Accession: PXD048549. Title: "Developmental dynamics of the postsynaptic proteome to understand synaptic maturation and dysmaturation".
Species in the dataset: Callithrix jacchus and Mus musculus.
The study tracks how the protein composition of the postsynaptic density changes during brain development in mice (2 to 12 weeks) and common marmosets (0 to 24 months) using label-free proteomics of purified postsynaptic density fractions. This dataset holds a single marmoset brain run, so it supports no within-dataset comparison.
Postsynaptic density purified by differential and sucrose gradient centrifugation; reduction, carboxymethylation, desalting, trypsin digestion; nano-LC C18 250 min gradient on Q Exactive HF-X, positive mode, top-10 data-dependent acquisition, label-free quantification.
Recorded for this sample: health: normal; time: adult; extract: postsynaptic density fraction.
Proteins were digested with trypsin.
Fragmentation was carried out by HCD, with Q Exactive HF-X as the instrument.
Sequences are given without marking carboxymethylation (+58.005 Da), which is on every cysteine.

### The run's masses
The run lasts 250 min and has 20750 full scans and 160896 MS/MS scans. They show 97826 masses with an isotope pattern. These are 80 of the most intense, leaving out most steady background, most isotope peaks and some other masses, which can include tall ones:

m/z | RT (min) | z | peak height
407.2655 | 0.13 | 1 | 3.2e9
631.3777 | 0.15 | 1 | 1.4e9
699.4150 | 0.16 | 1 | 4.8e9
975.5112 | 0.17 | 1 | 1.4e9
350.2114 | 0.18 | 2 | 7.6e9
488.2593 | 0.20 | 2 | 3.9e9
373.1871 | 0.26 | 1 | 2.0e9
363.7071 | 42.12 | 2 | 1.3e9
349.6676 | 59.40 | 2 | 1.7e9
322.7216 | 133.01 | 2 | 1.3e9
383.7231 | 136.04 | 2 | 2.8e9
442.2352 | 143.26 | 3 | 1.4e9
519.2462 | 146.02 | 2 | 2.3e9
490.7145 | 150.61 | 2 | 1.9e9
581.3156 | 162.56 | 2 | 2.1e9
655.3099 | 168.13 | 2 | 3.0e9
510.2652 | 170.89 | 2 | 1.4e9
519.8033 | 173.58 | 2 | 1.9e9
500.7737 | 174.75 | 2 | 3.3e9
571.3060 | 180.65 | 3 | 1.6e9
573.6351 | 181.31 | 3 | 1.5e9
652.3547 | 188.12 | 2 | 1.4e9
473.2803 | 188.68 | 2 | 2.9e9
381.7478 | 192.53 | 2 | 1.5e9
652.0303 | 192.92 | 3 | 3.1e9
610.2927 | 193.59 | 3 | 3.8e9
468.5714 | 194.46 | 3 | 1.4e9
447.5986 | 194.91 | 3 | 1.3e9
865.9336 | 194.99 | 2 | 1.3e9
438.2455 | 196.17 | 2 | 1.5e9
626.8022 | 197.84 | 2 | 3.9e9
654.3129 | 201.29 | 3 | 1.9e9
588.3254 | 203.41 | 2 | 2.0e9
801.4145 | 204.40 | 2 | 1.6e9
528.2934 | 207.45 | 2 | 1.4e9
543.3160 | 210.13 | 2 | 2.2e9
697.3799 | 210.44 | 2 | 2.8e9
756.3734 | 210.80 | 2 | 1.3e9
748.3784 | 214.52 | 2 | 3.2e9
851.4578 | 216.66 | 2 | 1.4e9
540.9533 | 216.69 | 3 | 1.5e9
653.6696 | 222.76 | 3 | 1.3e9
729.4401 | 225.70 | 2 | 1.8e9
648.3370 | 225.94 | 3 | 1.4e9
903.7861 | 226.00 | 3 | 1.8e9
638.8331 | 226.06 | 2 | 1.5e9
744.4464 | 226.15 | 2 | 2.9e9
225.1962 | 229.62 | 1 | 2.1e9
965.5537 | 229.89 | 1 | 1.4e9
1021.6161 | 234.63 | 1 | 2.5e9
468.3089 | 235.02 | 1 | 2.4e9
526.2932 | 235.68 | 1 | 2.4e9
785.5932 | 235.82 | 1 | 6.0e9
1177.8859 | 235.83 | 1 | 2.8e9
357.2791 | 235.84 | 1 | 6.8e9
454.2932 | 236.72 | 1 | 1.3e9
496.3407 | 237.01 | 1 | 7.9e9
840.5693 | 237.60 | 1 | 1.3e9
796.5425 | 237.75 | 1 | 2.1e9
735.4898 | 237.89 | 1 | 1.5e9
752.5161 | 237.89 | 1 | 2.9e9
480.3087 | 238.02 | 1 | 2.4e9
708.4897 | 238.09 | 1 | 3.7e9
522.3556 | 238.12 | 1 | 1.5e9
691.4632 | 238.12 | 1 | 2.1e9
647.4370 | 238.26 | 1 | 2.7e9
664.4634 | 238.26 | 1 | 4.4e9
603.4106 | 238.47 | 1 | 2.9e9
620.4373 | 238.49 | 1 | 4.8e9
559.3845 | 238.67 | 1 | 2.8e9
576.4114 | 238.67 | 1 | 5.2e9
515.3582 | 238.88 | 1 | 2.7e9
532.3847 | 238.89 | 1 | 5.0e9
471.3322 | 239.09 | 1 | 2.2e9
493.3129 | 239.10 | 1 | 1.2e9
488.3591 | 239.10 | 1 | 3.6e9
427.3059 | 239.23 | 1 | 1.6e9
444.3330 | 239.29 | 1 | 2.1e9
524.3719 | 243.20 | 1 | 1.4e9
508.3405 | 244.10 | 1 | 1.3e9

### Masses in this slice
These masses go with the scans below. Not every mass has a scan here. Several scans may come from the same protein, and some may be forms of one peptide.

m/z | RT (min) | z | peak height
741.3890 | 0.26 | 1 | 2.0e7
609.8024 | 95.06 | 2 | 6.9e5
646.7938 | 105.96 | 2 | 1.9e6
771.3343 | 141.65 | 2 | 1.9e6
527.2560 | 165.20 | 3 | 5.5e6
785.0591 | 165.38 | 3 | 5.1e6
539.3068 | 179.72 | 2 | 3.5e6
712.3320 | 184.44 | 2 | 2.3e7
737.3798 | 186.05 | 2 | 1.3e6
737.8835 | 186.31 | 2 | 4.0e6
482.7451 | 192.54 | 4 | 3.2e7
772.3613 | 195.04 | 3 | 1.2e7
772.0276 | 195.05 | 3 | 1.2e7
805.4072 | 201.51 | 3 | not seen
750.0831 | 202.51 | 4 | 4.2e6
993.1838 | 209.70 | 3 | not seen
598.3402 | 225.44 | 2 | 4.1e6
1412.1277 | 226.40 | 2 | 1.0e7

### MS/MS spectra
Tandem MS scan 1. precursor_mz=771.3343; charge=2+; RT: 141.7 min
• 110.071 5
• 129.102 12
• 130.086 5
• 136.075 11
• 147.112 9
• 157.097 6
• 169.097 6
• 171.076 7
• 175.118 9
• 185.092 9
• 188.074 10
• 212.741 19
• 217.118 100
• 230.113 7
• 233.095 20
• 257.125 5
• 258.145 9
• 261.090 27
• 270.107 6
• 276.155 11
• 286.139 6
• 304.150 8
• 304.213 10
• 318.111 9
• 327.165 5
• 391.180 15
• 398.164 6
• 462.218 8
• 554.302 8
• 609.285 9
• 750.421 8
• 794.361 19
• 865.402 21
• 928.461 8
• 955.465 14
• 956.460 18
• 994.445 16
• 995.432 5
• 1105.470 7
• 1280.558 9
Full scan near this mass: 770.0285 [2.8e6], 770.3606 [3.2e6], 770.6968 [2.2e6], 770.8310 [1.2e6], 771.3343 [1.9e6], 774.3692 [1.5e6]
Candidate: MEGTQEAGQFADEK with an M+1 precursor
Conf.: near certain, 99%
Protein: A-kinase anchor protein 12 isoform 1 (AKAP12, U3EIP3)
Assignments:
• 110.071 5 [?]
• 129.102 12 [y(1)-H2O]
• 130.086 5 [y(1)-NH3]
• 136.075 11 [?]
• 147.112 9 [y(1)]
• 157.097 6 [?]
• 169.097 6 [?]
• 171.076 7 [?]
• 175.118 9 [?]
• 185.092 9 [?]
• 188.074 10 [?]
• 212.741 19 [?]
• 217.118 100 [?]
• 230.113 7 [?]
• 233.095 20 [a(2)]
• 257.125 5 [int. AGQ]
• 258.145 9 [y(2)-H2O]
• 261.090 27 [b(2)]
• 270.107 6 [?]
• 276.155 11 [y(2)]
• 286.139 6 [?]
• 304.150 8 [?]
• 304.213 10 [?]
• 318.111 9 [b(3)]
• 327.165 5 [?]
• 391.180 15 [y(3)]
• 398.164 6 [?]
• 462.218 8 [y(4)]
• 554.302 8 [?]
• 609.285 9 [y(5)]
• 750.421 8 [?]
• 794.361 19 [y(7)]
• 865.402 21 [y(8)]
• 928.461 8 [?]
• 955.465 14 [?]
• 956.460 18 [?]
• 994.445 16 [y(9)]
• 995.432 5 [?]
• 1105.470 7 [y(10)-NH3]
• 1280.558 9 [?]

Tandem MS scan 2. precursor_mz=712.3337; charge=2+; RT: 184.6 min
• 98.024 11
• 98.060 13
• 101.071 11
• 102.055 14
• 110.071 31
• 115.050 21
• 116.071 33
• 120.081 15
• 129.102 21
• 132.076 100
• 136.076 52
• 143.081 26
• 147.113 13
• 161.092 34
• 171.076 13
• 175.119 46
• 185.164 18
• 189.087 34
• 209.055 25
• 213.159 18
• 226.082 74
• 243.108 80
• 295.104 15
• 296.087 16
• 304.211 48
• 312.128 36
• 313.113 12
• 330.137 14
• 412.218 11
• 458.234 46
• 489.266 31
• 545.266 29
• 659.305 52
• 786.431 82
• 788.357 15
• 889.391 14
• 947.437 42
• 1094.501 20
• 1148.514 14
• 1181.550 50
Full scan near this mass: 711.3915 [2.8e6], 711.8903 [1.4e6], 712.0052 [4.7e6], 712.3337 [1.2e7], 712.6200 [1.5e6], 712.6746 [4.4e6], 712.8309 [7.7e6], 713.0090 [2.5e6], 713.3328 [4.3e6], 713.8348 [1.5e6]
Candidate: NQSFCPTVNLDK
Conf.: very likely, 90%
Protein: Large ribosomal subunit protein uL15 (RPL27A, F6S6U2)
Assignments:
• 98.024 11 [?]
• 98.060 13 [?]
• 101.071 11 [Q immonium]
• 102.055 14 [?]
• 110.071 31 [?]
• 115.050 21 [?]
• 116.071 33 [?]
• 120.081 15 [F immonium]
• 129.102 21 [y(1)-H2O]
• 132.076 100 [?]
• 136.076 52 [?]
• 143.081 26 [?]
• 147.113 13 [y(1)]
• 161.092 34 [?]
• 171.076 13 [?]
• 175.119 46 [?]
• 185.164 18 [?]
• 189.087 34 [?]
• 209.055 25 [?]
• 213.159 18 [?]
• 226.082 74 [b(2)-NH3]
• 243.108 80 [b(2)]
• 295.104 15 [?]
• 296.087 16 [?]
• 304.211 48 [?]
• 312.128 36 [b(3)-H2O]
• 313.113 12 [b(3)-NH3]
• 330.137 14 [b(3)]
• 412.218 11 [int. PTVN]
• 458.234 46 [?]
• 489.266 31 [y(4)]
• 545.266 29 [?]
• 659.305 52 [?]
• 786.431 82 [y(7)]
• 788.357 15 [?]
• 889.391 14 [?]
• 947.437 42 [y(8)]
• 1094.501 20 [y(9)]
• 1148.514 14 [?]
• 1181.550 50 [y(10)]

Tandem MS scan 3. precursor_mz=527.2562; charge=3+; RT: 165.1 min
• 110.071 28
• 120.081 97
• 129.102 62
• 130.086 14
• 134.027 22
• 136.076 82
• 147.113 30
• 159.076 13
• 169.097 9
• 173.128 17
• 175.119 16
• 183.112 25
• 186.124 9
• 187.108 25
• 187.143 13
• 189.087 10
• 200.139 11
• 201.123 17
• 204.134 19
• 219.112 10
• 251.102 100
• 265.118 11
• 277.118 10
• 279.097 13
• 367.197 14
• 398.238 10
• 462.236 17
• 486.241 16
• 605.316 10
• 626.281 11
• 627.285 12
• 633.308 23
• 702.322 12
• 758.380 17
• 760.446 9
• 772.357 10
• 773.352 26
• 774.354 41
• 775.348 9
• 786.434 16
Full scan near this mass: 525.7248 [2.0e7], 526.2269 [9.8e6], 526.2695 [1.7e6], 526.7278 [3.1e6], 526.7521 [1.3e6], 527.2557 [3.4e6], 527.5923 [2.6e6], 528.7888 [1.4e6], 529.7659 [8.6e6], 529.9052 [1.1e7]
Relative to scan 2, this peptide measures about 156.09 Da heavier. Recurring here: scan 2's y(1) and y(7). Shifted by that mass: scan 2's b(3) to 486.24 (b(4) here).
Candidate: RNQSFCPTVNLDK
Conf.: very likely, 90%
Protein: Large ribosomal subunit protein uL15 (RPL27A, F6S6U2)
Assignments:
• 110.071 28 [?]
• 120.081 97 [F immonium]
• 129.102 62 [y(1)-H2O]
• 130.086 14 [y(1)-NH3]
• 134.027 22 [?]
• 136.076 82 [?]
• 147.113 30 [y(1)]
• 159.076 13 [?]
• 169.097 9 [?]
• 173.128 17 [?]
• 175.119 16 [?]
• 183.112 25 [?]
• 186.124 9 [?]
• 187.108 25 [?]
• 187.143 13 [?]
• 189.087 10 [?]
• 200.139 11 [?]
• 201.123 17 [?]
• 204.134 19 [?]
• 219.112 10 [?]
• 251.102 100 [?]
• 265.118 11 [?]
• 277.118 10 [?]
• 279.097 13 [?]
• 367.197 14 [?]
• 398.238 10 [?]
• 462.236 17 [?]
• 486.241 16 [b(4)]
• 605.316 10 [a(5)]
• 626.281 11 [?]
• 627.285 12 [?]
• 633.308 23 [b(5)]
• 702.322 12 [?]
• 758.380 17 [?]
• 760.446 9 [?]
• 772.357 10 [?]
• 773.352 26 [?]
• 774.354 41 [?]
• 775.348 9 [?]
• 786.434 16 [y(7)]

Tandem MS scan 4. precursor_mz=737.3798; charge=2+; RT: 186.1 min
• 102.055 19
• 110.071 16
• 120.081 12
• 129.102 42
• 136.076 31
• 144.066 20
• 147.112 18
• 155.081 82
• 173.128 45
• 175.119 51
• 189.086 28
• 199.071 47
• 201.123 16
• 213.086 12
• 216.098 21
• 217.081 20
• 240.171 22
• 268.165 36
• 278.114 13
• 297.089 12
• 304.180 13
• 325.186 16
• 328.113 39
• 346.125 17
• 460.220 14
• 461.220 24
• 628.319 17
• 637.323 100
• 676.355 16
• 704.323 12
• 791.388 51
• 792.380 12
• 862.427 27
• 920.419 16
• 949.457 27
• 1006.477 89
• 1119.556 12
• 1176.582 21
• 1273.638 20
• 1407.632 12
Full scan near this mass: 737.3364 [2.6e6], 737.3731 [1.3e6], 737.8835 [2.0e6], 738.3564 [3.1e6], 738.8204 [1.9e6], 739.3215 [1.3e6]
Candidate: SIPGIGSAGTEESLR
Conf.: near certain, 99%
Protein: A-kinase anchor protein 12 isoform 1 (AKAP12, U3EIP3)
Assignments:
• 102.055 19 [E immonium]
• 110.071 16 [?]
• 120.081 12 [?]
• 129.102 42 [?]
• 136.076 31 [?]
• 144.066 20 [?]
• 147.112 18 [?]
• 155.081 82 [int. PG]
• 173.128 45 [a(2)]
• 175.119 51 [y(1)]
• 189.086 28 [int. ES-CO]
• 199.071 47 [int. ES-H2O]
• 201.123 16 [b(2)]
• 213.086 12 [?]
• 216.098 21 [int. GSA]
• 217.081 20 [int. ES]
• 240.171 22 [?]
• 268.165 36 [int. IPG]
• 278.114 13 [?]
• 297.089 12 [?]
• 304.180 13 [?]
• 325.186 16 [int. PGIG]
• 328.113 39 [int. EES-H2O]
• 346.125 17 [int. EES]
• 460.220 14 [?]
• 461.220 24 [?]
• 628.319 17 [y(13)-H2O^2+]
• 637.323 100 [y(13)^2+]
• 676.355 16 [?]
• 704.323 12 [?]
• 791.388 51 [y(7)]
• 792.380 12 [?]
• 862.427 27 [y(8)]
• 920.419 16 [?]
• 949.457 27 [y(9)]
• 1006.477 89 [y(10)]
• 1119.556 12 [y(11)]
• 1176.582 21 [y(12)]
• 1273.638 20 [y(13)]
• 1407.632 12 [?]

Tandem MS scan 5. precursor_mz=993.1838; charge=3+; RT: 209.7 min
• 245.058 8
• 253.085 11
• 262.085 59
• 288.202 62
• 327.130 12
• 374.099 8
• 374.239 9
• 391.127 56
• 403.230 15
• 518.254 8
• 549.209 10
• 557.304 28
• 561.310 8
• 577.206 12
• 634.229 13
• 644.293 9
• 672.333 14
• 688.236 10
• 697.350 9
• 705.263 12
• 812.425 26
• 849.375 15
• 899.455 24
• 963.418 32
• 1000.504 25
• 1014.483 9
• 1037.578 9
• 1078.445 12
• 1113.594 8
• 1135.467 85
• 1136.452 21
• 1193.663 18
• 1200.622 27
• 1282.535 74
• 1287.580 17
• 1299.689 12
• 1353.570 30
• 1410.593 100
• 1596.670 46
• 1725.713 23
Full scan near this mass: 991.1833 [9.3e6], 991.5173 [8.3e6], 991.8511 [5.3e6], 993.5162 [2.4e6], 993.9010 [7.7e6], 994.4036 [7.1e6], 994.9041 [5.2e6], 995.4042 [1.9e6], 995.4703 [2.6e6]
Candidate: RLEASDGGLDSADLAAELGVEHQAVVGAVK
Conf.: very likely, 90%
Protein: Phenylalanine--tRNA ligase alpha subunit (FARSA, U3B9Z7)
Assignments:
• 245.058 8 [?]
• 253.085 11 [?]
• 262.085 59 [?]
• 288.202 62 [?]
• 327.130 12 [?]
• 374.099 8 [?]
• 374.239 9 [y(4)]
• 391.127 56 [?]
• 403.230 15 [?]
• 518.254 8 [?]
• 549.209 10 [?]
• 557.304 28 [b(5)]
• 561.310 8 [?]
• 577.206 12 [?]
• 634.229 13 [?]
• 644.293 9 [b(13)^2+]
• 672.333 14 [b(6)]
• 688.236 10 [?]
• 697.350 9 [?]
• 705.263 12 [?]
• 812.425 26 [?]
• 849.375 15 [?]
• 899.455 24 [b(9)]
• 963.418 32 [?]
• 1000.504 25 [?]
• 1014.483 9 [b(10)]
• 1037.578 9 [y(10)]
• 1078.445 12 [?]
• 1113.594 8 [?]
• 1135.467 85 [?]
• 1136.452 21 [?]
• 1193.663 18 [y(12)]
• 1200.622 27 [?]
• 1282.535 74 [?]
• 1287.580 17 [b(13)]
• 1299.689 12 [?]
• 1353.570 30 [?]
• 1410.593 100 [?]
• 1596.670 46 [?]
• 1725.713 23 [?]

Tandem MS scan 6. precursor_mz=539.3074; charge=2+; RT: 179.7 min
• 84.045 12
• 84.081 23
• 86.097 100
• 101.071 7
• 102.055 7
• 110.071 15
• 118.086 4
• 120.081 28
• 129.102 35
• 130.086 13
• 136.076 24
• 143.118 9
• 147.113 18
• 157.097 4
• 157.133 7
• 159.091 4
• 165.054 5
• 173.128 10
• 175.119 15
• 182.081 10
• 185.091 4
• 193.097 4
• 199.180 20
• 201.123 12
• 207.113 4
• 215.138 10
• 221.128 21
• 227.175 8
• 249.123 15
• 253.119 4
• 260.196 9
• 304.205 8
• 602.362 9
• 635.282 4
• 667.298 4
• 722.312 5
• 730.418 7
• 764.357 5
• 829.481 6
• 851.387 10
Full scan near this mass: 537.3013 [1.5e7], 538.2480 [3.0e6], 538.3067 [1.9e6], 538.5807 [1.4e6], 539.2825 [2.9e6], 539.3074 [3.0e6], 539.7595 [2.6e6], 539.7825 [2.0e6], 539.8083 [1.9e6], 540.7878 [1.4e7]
Candidate: TFVQGLTVGR
Conf.: very likely, 90%
Protein: Glypican-6 (Gpc6, Q9R087, Mus musculus)
Assignments:
• 84.045 12 [Q-NH3 immonium]
• 84.081 23 [?]
• 86.097 100 [L/I immonium]
• 101.071 7 [Q immonium]
• 102.055 7 [?]
• 110.071 15 [?]
• 118.086 4 [?]
• 120.081 28 [F immonium]
• 129.102 35 [?]
• 130.086 13 [?]
• 136.076 24 [?]
• 143.118 9 [?]
• 147.113 18 [?]
• 157.097 4 [?]
• 157.133 7 [?]
• 159.091 4 [?]
• 165.054 5 [?]
• 173.128 10 [?]
• 175.119 15 [y(1)]
• 182.081 10 [?]
• 185.091 4 [?]
• 193.097 4 [?]
• 199.180 20 [?]
• 201.123 12 [?]
• 207.113 4 [?]
• 215.138 10 [?]
• 221.128 21 [a(2)]
• 227.175 8 [?]
• 249.123 15 [b(2)]
• 253.119 4 [?]
• 260.196 9 [?]
• 304.205 8 [?]
• 602.362 9 [y(6)]
• 635.282 4 [?]
• 667.298 4 [?]
• 722.312 5 [?]
• 730.418 7 [y(7)]
• 764.357 5 [?]
• 829.481 6 [y(8)]
• 851.387 10 [?]

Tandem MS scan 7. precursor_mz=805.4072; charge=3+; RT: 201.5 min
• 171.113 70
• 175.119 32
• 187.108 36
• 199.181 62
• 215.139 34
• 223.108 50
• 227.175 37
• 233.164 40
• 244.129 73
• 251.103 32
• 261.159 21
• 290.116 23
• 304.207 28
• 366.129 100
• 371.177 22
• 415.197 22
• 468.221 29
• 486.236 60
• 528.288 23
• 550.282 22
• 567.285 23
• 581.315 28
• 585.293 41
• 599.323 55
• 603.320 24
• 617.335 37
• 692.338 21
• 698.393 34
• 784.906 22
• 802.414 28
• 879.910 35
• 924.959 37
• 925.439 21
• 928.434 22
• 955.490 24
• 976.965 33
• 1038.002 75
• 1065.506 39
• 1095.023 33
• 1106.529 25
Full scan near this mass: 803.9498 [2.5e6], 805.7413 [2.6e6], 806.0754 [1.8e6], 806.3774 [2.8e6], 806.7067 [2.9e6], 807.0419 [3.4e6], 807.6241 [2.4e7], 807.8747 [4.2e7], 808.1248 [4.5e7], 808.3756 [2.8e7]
Candidate: VAITEDSEPEHGILELETQSSK with an M+2 precursor
Conf.: toss-up, 50%
Could also be: none of these (toss-up, 50%)
Protein: A-kinase anchor protein 12 isoform 1 (AKAP12, U3EIP3), if the peptide is right
Assignments:
• 171.113 70 [b(2)]
• 175.119 32 [?]
• 187.108 36 [?]
• 199.181 62 [?]
• 215.139 34 [?]
• 223.108 50 [?]
• 227.175 37 [?]
• 233.164 40 [?]
• 244.129 73 [?]
• 251.103 32 [?]
• 261.159 21 [?]
• 290.116 23 [?]
• 304.207 28 [?]
• 366.129 100 [?]
• 371.177 22 [?]
• 415.197 22 [?]
• 468.221 29 [?]
• 486.236 60 [?]
• 528.288 23 [?]
• 550.282 22 [y(5)]
• 567.285 23 [?]
• 581.315 28 [?]
• 585.293 41 [?]
• 599.323 55 [?]
• 603.320 24 [?]
• 617.335 37 [?]
• 692.338 21 [?]
• 698.393 34 [?]
• 784.906 22 [?]
• 802.414 28 [?]
• 879.910 35 [?]
• 924.959 37 [?]
• 925.439 21 [?]
• 928.434 22 [?]
• 955.490 24 [?]
• 976.965 33 [?]
• 1038.002 75 [b(19)-NH3^2+]
• 1065.506 39 [?]
• 1095.023 33 [?]
• 1106.529 25 [?]

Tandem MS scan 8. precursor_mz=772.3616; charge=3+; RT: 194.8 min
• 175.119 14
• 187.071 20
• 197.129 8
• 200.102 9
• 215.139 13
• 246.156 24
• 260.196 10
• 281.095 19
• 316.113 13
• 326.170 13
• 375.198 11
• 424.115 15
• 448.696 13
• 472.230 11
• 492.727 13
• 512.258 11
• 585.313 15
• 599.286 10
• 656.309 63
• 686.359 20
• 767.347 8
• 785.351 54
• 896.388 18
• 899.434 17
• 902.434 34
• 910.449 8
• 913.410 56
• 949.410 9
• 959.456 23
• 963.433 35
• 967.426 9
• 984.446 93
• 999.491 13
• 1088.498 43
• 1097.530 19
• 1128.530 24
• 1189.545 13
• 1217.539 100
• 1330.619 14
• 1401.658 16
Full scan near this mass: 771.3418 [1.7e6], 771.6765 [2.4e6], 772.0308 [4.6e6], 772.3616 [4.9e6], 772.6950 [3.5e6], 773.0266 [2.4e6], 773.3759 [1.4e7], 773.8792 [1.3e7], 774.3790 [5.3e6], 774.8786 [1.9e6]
Candidate: RWELTSEGEEIAQEGSHEAR with an M+1 precursor
Conf.: near certain, 99%
Protein: Phenylalanine--tRNA ligase alpha subunit (FARSA, U3B9Z7)
Assignments:
• 175.119 14 [y(1)]
• 187.071 20 [int. EG]
• 197.129 8 [int. LT-H2O]
• 200.102 9 [int. AQ]
• 215.139 13 [int. LT]
• 246.156 24 [y(2)]
• 260.196 10 [?]
• 281.095 19 [?]
• 316.113 13 [int. EGE]
• 326.170 13 [?]
• 375.198 11 [y(3)]
• 424.115 15 [?]
• 448.696 13 [y(8)-NH3^2+]
• 472.230 11 [b(3)]
• 492.727 13 [y(9)^2+]
• 512.258 11 [y(4)]
• 585.313 15 [b(4)]
• 599.286 10 [y(5)]
• 656.309 63 [y(6)]
• 686.359 20 [b(5)]
• 767.347 8 [y(7)-H2O]
• 785.351 54 [y(7)]
• 896.388 18 [y(8)-NH3]
• 899.434 17 [?]
• 902.434 34 [b(7)]
• 910.449 8 [?]
• 913.410 56 [y(8)]
• 949.410 9 [?]
• 959.456 23 [b(8)]
• 963.433 35 [?]
• 967.426 9 [y(9)-NH3]
• 984.446 93 [y(9)]
• 999.491 13 [?]
• 1088.498 43 [b(9)]
• 1097.530 19 [y(10)]
• 1128.530 24 [?]
• 1189.545 13 [a(10)]
• 1217.539 100 [b(10)]
• 1330.619 14 [b(11)]
• 1401.658 16 [b(12)]

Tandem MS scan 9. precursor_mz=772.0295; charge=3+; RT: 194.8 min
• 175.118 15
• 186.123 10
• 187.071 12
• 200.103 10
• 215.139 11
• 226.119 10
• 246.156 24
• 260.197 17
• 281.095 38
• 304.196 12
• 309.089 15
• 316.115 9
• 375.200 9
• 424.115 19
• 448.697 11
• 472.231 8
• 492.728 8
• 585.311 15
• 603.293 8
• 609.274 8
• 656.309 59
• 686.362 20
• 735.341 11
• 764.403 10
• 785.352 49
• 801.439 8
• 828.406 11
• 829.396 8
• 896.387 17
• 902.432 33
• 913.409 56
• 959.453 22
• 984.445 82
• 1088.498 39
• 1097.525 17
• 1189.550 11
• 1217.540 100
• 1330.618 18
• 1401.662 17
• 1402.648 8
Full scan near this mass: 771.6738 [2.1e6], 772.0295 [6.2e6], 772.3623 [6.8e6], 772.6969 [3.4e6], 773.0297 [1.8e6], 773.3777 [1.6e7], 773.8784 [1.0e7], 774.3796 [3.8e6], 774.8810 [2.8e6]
Candidate: RWELTSEGEEIAQEGSHEAR
Conf.: near certain, 99%
Protein: Phenylalanine--tRNA ligase alpha subunit (FARSA, U3B9Z7)
Assignments:
• 175.118 15 [y(1)]
• 186.123 10 [?]
• 187.071 12 [int. EG]
• 200.103 10 [int. AQ]
• 215.139 11 [int. LT]
• 226.119 10 [?]
• 246.156 24 [y(2)]
• 260.197 17 [?]
• 281.095 38 [?]
• 304.196 12 [?]
• 309.089 15 [?]
• 316.115 9 [int. EGE]
• 375.200 9 [y(3)]
• 424.115 19 [?]
• 448.697 11 [y(8)-NH3^2+]
• 472.231 8 [b(3)]
• 492.728 8 [y(9)^2+]
• 585.311 15 [b(4)]
• 603.293 8 [?]
• 609.274 8 [b(10)^2+]
• 656.309 59 [y(6)]
• 686.362 20 [b(5)]
• 735.341 11 [?]
• 764.403 10 [?]
• 785.352 49 [y(7)]
• 801.439 8 [?]
• 828.406 11 [?]
• 829.396 8 [?]
• 896.387 17 [y(8)-NH3]
• 902.432 33 [b(7)]
• 913.409 56 [y(8)]
• 959.453 22 [b(8)]
• 984.445 82 [y(9)]
• 1088.498 39 [b(9)]
• 1097.525 17 [y(10)]
• 1189.550 11 [a(10)]
• 1217.540 100 [b(10)]
• 1330.618 18 [b(11)]
• 1401.662 17 [b(12)]
• 1402.648 8 [?]

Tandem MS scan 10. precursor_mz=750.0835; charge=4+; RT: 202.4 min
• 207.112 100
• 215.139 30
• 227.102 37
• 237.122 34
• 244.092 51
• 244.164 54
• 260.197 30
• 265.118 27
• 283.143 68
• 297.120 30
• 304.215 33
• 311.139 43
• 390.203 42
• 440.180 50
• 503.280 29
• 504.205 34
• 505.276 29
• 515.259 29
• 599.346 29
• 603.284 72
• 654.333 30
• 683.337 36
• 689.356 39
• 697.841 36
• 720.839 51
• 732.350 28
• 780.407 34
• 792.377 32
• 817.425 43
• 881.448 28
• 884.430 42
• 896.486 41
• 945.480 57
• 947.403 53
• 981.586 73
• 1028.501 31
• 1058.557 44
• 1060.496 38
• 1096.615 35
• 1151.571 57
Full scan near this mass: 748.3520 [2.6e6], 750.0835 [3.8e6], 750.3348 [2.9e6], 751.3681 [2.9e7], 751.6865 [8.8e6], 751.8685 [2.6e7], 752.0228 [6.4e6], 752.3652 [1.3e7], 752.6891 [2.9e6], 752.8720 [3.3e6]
Candidate: none found

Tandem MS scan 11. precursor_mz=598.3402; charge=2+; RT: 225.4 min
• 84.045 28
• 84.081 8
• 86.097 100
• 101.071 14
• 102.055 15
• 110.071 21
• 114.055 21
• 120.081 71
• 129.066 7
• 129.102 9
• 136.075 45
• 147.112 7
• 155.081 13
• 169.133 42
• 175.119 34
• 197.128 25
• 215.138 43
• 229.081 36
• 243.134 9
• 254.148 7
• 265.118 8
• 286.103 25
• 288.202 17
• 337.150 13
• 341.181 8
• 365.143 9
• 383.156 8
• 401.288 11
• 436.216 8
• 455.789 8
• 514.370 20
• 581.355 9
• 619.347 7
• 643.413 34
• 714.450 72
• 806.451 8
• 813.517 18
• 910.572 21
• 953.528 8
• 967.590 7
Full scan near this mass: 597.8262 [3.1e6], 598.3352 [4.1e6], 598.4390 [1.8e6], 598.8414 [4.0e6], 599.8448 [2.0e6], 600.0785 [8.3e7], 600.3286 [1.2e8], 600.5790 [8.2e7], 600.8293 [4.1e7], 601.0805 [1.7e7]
Candidate: [Acetyl]-ADGPVAELLLR
Conf.: near certain, 99%
Protein: Phenylalanine--tRNA ligase alpha subunit (FARSA, U3B9Z7)
Assignments:
• 84.045 28 [E-H2O immonium]
• 84.081 8 [?]
• 86.097 100 [L/I immonium]
• 101.071 14 [?]
• 102.055 15 [E immonium]
• 110.071 21 [?]
• 114.055 21 [b(1)]
• 120.081 71 [?]
• 129.066 7 [?]
• 129.102 9 [?]
• 136.075 45 [?]
• 147.112 7 [?]
• 155.081 13 [int. GP]
• 169.133 42 [int. PV-CO]
• 175.119 34 [y(1)]
• 197.128 25 [int. PV]
• 215.138 43 [int. EL-CO]
• 229.081 36 [b(2)]
• 243.134 9 [int. EL]
• 254.148 7 [int. GPV]
• 265.118 8 [?]
• 286.103 25 [b(3)]
• 288.202 17 [y(2)]
• 337.150 13 [?]
• 341.181 8 [?]
• 365.143 9 [b(4)-H2O]
• 383.156 8 [b(4)]
• 401.288 11 [y(3)]
• 436.216 8 [?]
• 455.789 8 [y(8)^2+]
• 514.370 20 [y(4)]
• 581.355 9 [?]
• 619.347 7 [?]
• 643.413 34 [y(5)]
• 714.450 72 [y(6)]
• 806.451 8 [?]
• 813.517 18 [y(7)]
• 910.572 21 [y(8)]
• 953.528 8 [?]
• 967.590 7 [y(9)]

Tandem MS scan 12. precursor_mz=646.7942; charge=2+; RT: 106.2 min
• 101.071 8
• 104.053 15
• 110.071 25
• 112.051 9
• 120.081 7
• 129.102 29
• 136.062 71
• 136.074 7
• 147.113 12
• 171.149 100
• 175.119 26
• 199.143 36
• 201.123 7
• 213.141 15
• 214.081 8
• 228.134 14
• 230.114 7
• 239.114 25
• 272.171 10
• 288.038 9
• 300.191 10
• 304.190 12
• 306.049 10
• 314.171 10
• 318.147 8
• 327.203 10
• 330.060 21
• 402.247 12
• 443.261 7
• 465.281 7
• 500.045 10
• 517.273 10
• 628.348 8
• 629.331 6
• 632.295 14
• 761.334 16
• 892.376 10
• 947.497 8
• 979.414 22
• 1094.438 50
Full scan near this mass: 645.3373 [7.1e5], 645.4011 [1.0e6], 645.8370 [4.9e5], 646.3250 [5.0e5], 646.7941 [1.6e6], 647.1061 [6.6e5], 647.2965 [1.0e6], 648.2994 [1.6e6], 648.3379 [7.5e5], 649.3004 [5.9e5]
Candidate: VVDSMEDDVQR
Conf.: near certain, 99%
Protein: Phenylalanine--tRNA ligase alpha subunit (FARSA, U3B9Z7)
Assignments:
• 101.071 8 [Q immonium]
• 104.053 15 [M immonium]
• 110.071 25 [?]
• 112.051 9 [?]
• 120.081 7 [?]
• 129.102 29 [?]
• 136.062 71 [?]
• 136.074 7 [?]
• 147.113 12 [?]
• 171.149 100 [a(2)]
• 175.119 26 [y(1)]
• 199.143 36 [b(2)]
• 201.123 7 [?]
• 213.141 15 [?]
• 214.081 8 [?]
• 228.134 14 [int. VQ]
• 230.114 7 [?]
• 239.114 25 [?]
• 272.171 10 [?]
• 288.038 9 [?]
• 300.191 10 [?]
• 304.190 12 [?]
• 306.049 10 [?]
• 314.171 10 [b(3)]
• 318.147 8 [?]
• 327.203 10 [?]
• 330.060 21 [?]
• 402.247 12 [y(3)]
• 443.261 7 [?]
• 465.281 7 [?]
• 500.045 10 [?]
• 517.273 10 [y(4)]
• 628.348 8 [?]
• 629.331 6 [?]
• 632.295 14 [y(5)]
• 761.334 16 [y(6)]
• 892.376 10 [y(7)]
• 947.497 8 [?]
• 979.414 22 [y(8)]
• 1094.438 50 [y(9)]

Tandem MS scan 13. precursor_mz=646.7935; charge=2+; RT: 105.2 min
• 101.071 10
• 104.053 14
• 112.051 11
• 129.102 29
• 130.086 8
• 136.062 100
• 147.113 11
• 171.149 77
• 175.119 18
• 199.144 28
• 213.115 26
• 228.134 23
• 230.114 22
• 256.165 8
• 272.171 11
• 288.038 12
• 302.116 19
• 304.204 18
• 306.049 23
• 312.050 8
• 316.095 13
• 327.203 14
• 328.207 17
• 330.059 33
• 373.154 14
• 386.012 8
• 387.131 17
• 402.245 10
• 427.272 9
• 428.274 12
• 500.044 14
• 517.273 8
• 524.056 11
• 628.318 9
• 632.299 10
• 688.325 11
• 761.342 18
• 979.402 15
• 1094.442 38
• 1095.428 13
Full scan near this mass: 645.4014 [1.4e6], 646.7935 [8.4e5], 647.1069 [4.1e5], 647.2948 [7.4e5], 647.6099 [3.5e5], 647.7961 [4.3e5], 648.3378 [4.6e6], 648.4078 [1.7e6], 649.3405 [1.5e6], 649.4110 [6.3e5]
The same precursor as scan 12. Recurring here: that scan's b(2), y(1), y(3), y(4), y(5), y(6) and y(9).
Candidate: VVDSMEDDVQR
Conf.: near certain, 99%
Protein: Phenylalanine--tRNA ligase alpha subunit (FARSA, U3B9Z7)
Assignments:
• 101.071 10 [Q immonium]
• 104.053 14 [M immonium]
• 112.051 11 [?]
• 129.102 29 [?]
• 130.086 8 [?]
• 136.062 100 [?]
• 147.113 11 [?]
• 171.149 77 [a(2)]
• 175.119 18 [y(1)]
• 199.144 28 [b(2)]
• 213.115 26 [?]
• 228.134 23 [?]
• 230.114 22 [?]
• 256.165 8 [?]
• 272.171 11 [?]
• 288.038 12 [?]
• 302.116 19 [?]
• 304.204 18 [?]
• 306.049 23 [?]
• 312.050 8 [?]
• 316.095 13 [?]
• 327.203 14 [?]
• 328.207 17 [?]
• 330.059 33 [?]
• 373.154 14 [?]
• 386.012 8 [?]
• 387.131 17 [?]
• 402.245 10 [y(3)]
• 427.272 9 [?]
• 428.274 12 [?]
• 500.044 14 [?]
• 517.273 8 [y(4)]
• 524.056 11 [?]
• 628.318 9 [?]
• 632.299 10 [y(5)]
• 688.325 11 [?]
• 761.342 18 [y(6)]
• 979.402 15 [?]
• 1094.442 38 [y(9)]
• 1095.428 13 [?]

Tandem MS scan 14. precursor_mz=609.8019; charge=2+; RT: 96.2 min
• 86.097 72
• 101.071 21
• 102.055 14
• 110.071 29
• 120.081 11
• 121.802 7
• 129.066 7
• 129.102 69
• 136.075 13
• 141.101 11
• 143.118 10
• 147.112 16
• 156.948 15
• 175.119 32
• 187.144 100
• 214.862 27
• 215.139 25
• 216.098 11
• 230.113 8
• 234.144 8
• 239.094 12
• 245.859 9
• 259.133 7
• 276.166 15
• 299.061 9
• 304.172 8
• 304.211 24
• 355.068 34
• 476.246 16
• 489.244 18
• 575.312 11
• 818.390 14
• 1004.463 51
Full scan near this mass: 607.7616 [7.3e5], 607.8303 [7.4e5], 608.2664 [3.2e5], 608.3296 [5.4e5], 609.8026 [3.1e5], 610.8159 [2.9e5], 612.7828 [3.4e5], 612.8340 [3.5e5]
Candidate: TLGEDQVAETR
Conf.: near certain, 99%
Protein: C2 domain-containing protein 2 isoform 1 (C2CD2, U3F5U4)
Assignments:
• 86.097 72 [L/I immonium]
• 101.071 21 [Q immonium]
• 102.055 14 [E immonium]
• 110.071 29 [?]
• 120.081 11 [?]
• 121.802 7 [?]
• 129.066 7 [?]
• 129.102 69 [?]
• 136.075 13 [?]
• 141.101 11 [?]
• 143.118 10 [?]
• 147.112 16 [?]
• 156.948 15 [?]
• 175.119 32 [y(1)]
• 187.144 100 [a(2)]
• 214.862 27 [?]
• 215.139 25 [b(2)]
• 216.098 11 [?]
• 230.113 8 [?]
• 234.144 8 [?]
• 239.094 12 [?]
• 245.859 9 [?]
• 259.133 7 [?]
• 276.166 15 [y(2)]
• 299.061 9 [?]
• 304.172 8 [?]
• 304.211 24 [?]
• 355.068 34 [?]
• 476.246 16 [y(4)]
• 489.244 18 [?]
• 575.312 11 [y(5)]
• 818.390 14 [?]
• 1004.463 51 [y(9)]

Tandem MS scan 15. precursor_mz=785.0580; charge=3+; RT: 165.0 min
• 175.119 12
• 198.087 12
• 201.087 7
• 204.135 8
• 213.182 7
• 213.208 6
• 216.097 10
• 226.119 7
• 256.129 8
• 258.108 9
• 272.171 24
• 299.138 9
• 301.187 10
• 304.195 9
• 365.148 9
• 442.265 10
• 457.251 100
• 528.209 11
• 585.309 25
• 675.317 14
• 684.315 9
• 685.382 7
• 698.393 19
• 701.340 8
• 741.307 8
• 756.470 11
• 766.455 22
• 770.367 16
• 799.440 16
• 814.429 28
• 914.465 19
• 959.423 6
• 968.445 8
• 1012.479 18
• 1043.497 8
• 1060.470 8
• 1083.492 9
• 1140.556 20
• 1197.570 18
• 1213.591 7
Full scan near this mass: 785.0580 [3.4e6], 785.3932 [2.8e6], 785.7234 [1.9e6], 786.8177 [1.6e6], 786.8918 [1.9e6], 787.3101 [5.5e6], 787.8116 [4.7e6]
Candidate: VKEESQLPGTSGPEDTLQPGQR
Conf.: near certain, 99%
Protein: A-kinase anchor protein 12 isoform 1 (AKAP12, U3EIP3)
Assignments:
• 175.119 12 [y(1)]
• 198.087 12 [int. SQ-H2O]
• 201.087 7 [?]
• 204.135 8 [?]
• 213.182 7 [?]
• 213.208 6 [?]
• 216.097 10 [int. SQ]
• 226.119 7 [int. QP]
• 256.129 8 [int. PGT]
• 258.108 9 [?]
• 272.171 24 [?]
• 299.138 9 [?]
• 301.187 10 [?]
• 304.195 9 [?]
• 365.148 9 [?]
• 442.265 10 [?]
• 457.251 100 [y(4)]
• 528.209 11 [?]
• 585.309 25 [y(5)]
• 675.317 14 [?]
• 684.315 9 [b(6)-NH3]
• 685.382 7 [?]
• 698.393 19 [y(6)]
• 701.340 8 [b(6)]
• 741.307 8 [?]
• 756.470 11 [?]
• 766.455 22 [?]
• 770.367 16 [y(15)^2+]
• 799.440 16 [y(7)]
• 814.429 28 [b(7)]
• 914.465 19 [y(8)]
• 959.423 6 [?]
• 968.445 8 [?]
• 1012.479 18 [?]
• 1043.497 8 [y(9)]
• 1060.470 8 [?]
• 1083.492 9 [?]
• 1140.556 20 [y(10)]
• 1197.570 18 [y(11)]
• 1213.591 7 [b(12)]

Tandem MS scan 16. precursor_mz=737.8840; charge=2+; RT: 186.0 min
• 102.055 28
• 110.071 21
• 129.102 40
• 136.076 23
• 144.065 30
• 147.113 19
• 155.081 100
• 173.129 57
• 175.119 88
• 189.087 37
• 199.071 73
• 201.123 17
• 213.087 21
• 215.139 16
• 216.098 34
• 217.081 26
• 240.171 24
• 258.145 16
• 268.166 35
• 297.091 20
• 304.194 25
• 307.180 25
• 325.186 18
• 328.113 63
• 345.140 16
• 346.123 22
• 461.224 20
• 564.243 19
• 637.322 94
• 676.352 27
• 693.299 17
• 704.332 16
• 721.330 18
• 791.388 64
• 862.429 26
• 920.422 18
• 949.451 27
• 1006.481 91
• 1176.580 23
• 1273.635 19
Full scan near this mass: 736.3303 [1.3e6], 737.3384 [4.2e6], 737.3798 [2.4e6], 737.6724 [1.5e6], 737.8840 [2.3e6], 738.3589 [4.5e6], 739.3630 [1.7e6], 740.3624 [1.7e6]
Candidate: SIPGIGSAGTEESLR with an M+1 precursor
Conf.: near certain, 99%
Protein: A-kinase anchor protein 12 isoform 1 (AKAP12, U3EIP3)
Assignments:
• 102.055 28 [E immonium]
• 110.071 21 [?]
• 129.102 40 [?]
• 136.076 23 [?]
• 144.065 30 [?]
• 147.113 19 [?]
• 155.081 100 [?]
• 173.129 57 [a(2)]
• 175.119 88 [y(1)]
• 189.087 37 [?]
• 199.071 73 [?]
• 201.123 17 [b(2)]
• 213.087 21 [?]
• 215.139 16 [?]
• 216.098 34 [int. GSA]
• 217.081 26 [?]
• 240.171 24 [?]
• 258.145 16 [int. IGS]
• 268.166 35 [int. IPG]
• 297.091 20 [?]
• 304.194 25 [?]
• 307.180 25 [?]
• 325.186 18 [int. PGIG]
• 328.113 63 [int. EES-H2O]
• 345.140 16 [?]
• 346.123 22 [int. EES]
• 461.224 20 [?]
• 564.243 19 [?]
• 637.322 94 [y(13)^2+]
• 676.352 27 [?]
• 693.299 17 [?]
• 704.332 16 [?]
• 721.330 18 [?]
• 791.388 64 [y(7)]
• 862.429 26 [y(8)]
• 920.422 18 [?]
• 949.451 27 [y(9)]
• 1006.481 91 [y(10)]
• 1176.580 23 [y(12)]
• 1273.635 19 [y(13)]

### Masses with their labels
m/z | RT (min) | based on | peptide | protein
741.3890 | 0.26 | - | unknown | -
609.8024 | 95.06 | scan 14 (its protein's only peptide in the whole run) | TLGEDQVAETR | C2CD2 (rests on one peptide)
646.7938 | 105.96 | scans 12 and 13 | VVDSMEDDVQR | FARSA
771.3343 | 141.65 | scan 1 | MEGTQEAGQFADEK with an M+1 precursor | AKAP12
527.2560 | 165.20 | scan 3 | RNQSFCPTVNLDK | RPL27A
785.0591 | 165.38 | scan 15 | VKEESQLPGTSGPEDTLQPGQR | AKAP12
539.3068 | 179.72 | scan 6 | TFVQGLTVGR | Gpc6
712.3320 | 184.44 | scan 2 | NQSFCPTVNLDK | RPL27A
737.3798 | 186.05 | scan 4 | SIPGIGSAGTEESLR | AKAP12
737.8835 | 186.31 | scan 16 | SIPGIGSAGTEESLR with an M+1 precursor | AKAP12
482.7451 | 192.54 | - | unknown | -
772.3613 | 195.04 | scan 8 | RWELTSEGEEIAQEGSHEAR with an M+1 precursor | FARSA
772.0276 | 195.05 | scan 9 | RWELTSEGEEIAQEGSHEAR | FARSA
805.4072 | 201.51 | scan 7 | VAITEDSEPEHGILELETQSSK with an M+2 precursor (uncertain) | AKAP12, if the peptide is right
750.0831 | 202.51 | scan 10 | unknown | -
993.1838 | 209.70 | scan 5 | RLEASDGGLDSADLAAELGVEHQAVVGAVK | FARSA
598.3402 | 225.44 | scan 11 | [Acetyl]-ADGPVAELLLR | FARSA
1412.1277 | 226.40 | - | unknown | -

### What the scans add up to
- Scans 1, 4, 15 and 16: 3 peptides of A-kinase anchor protein 12 isoform 1 (AKAP12, U3EIP3). These scans cover residues 1039-1060, 1250-1263 and 1472-1486 of its 1771 residues. Scan 7 may belong here too.
- Scans 2 and 3: 2 peptides of Large ribosomal subunit protein uL15 (RPL27A, F6S6U2). These scans cover residues 65-77 of its 148 residues.
- Scans 5, 8, 9, 11, 12 and 13: 4 peptides of Phenylalanine--tRNA ligase alpha subunit (FARSA, U3B9Z7). These scans cover residues 2-42, 60-79 and 128-138 of its 508 residues.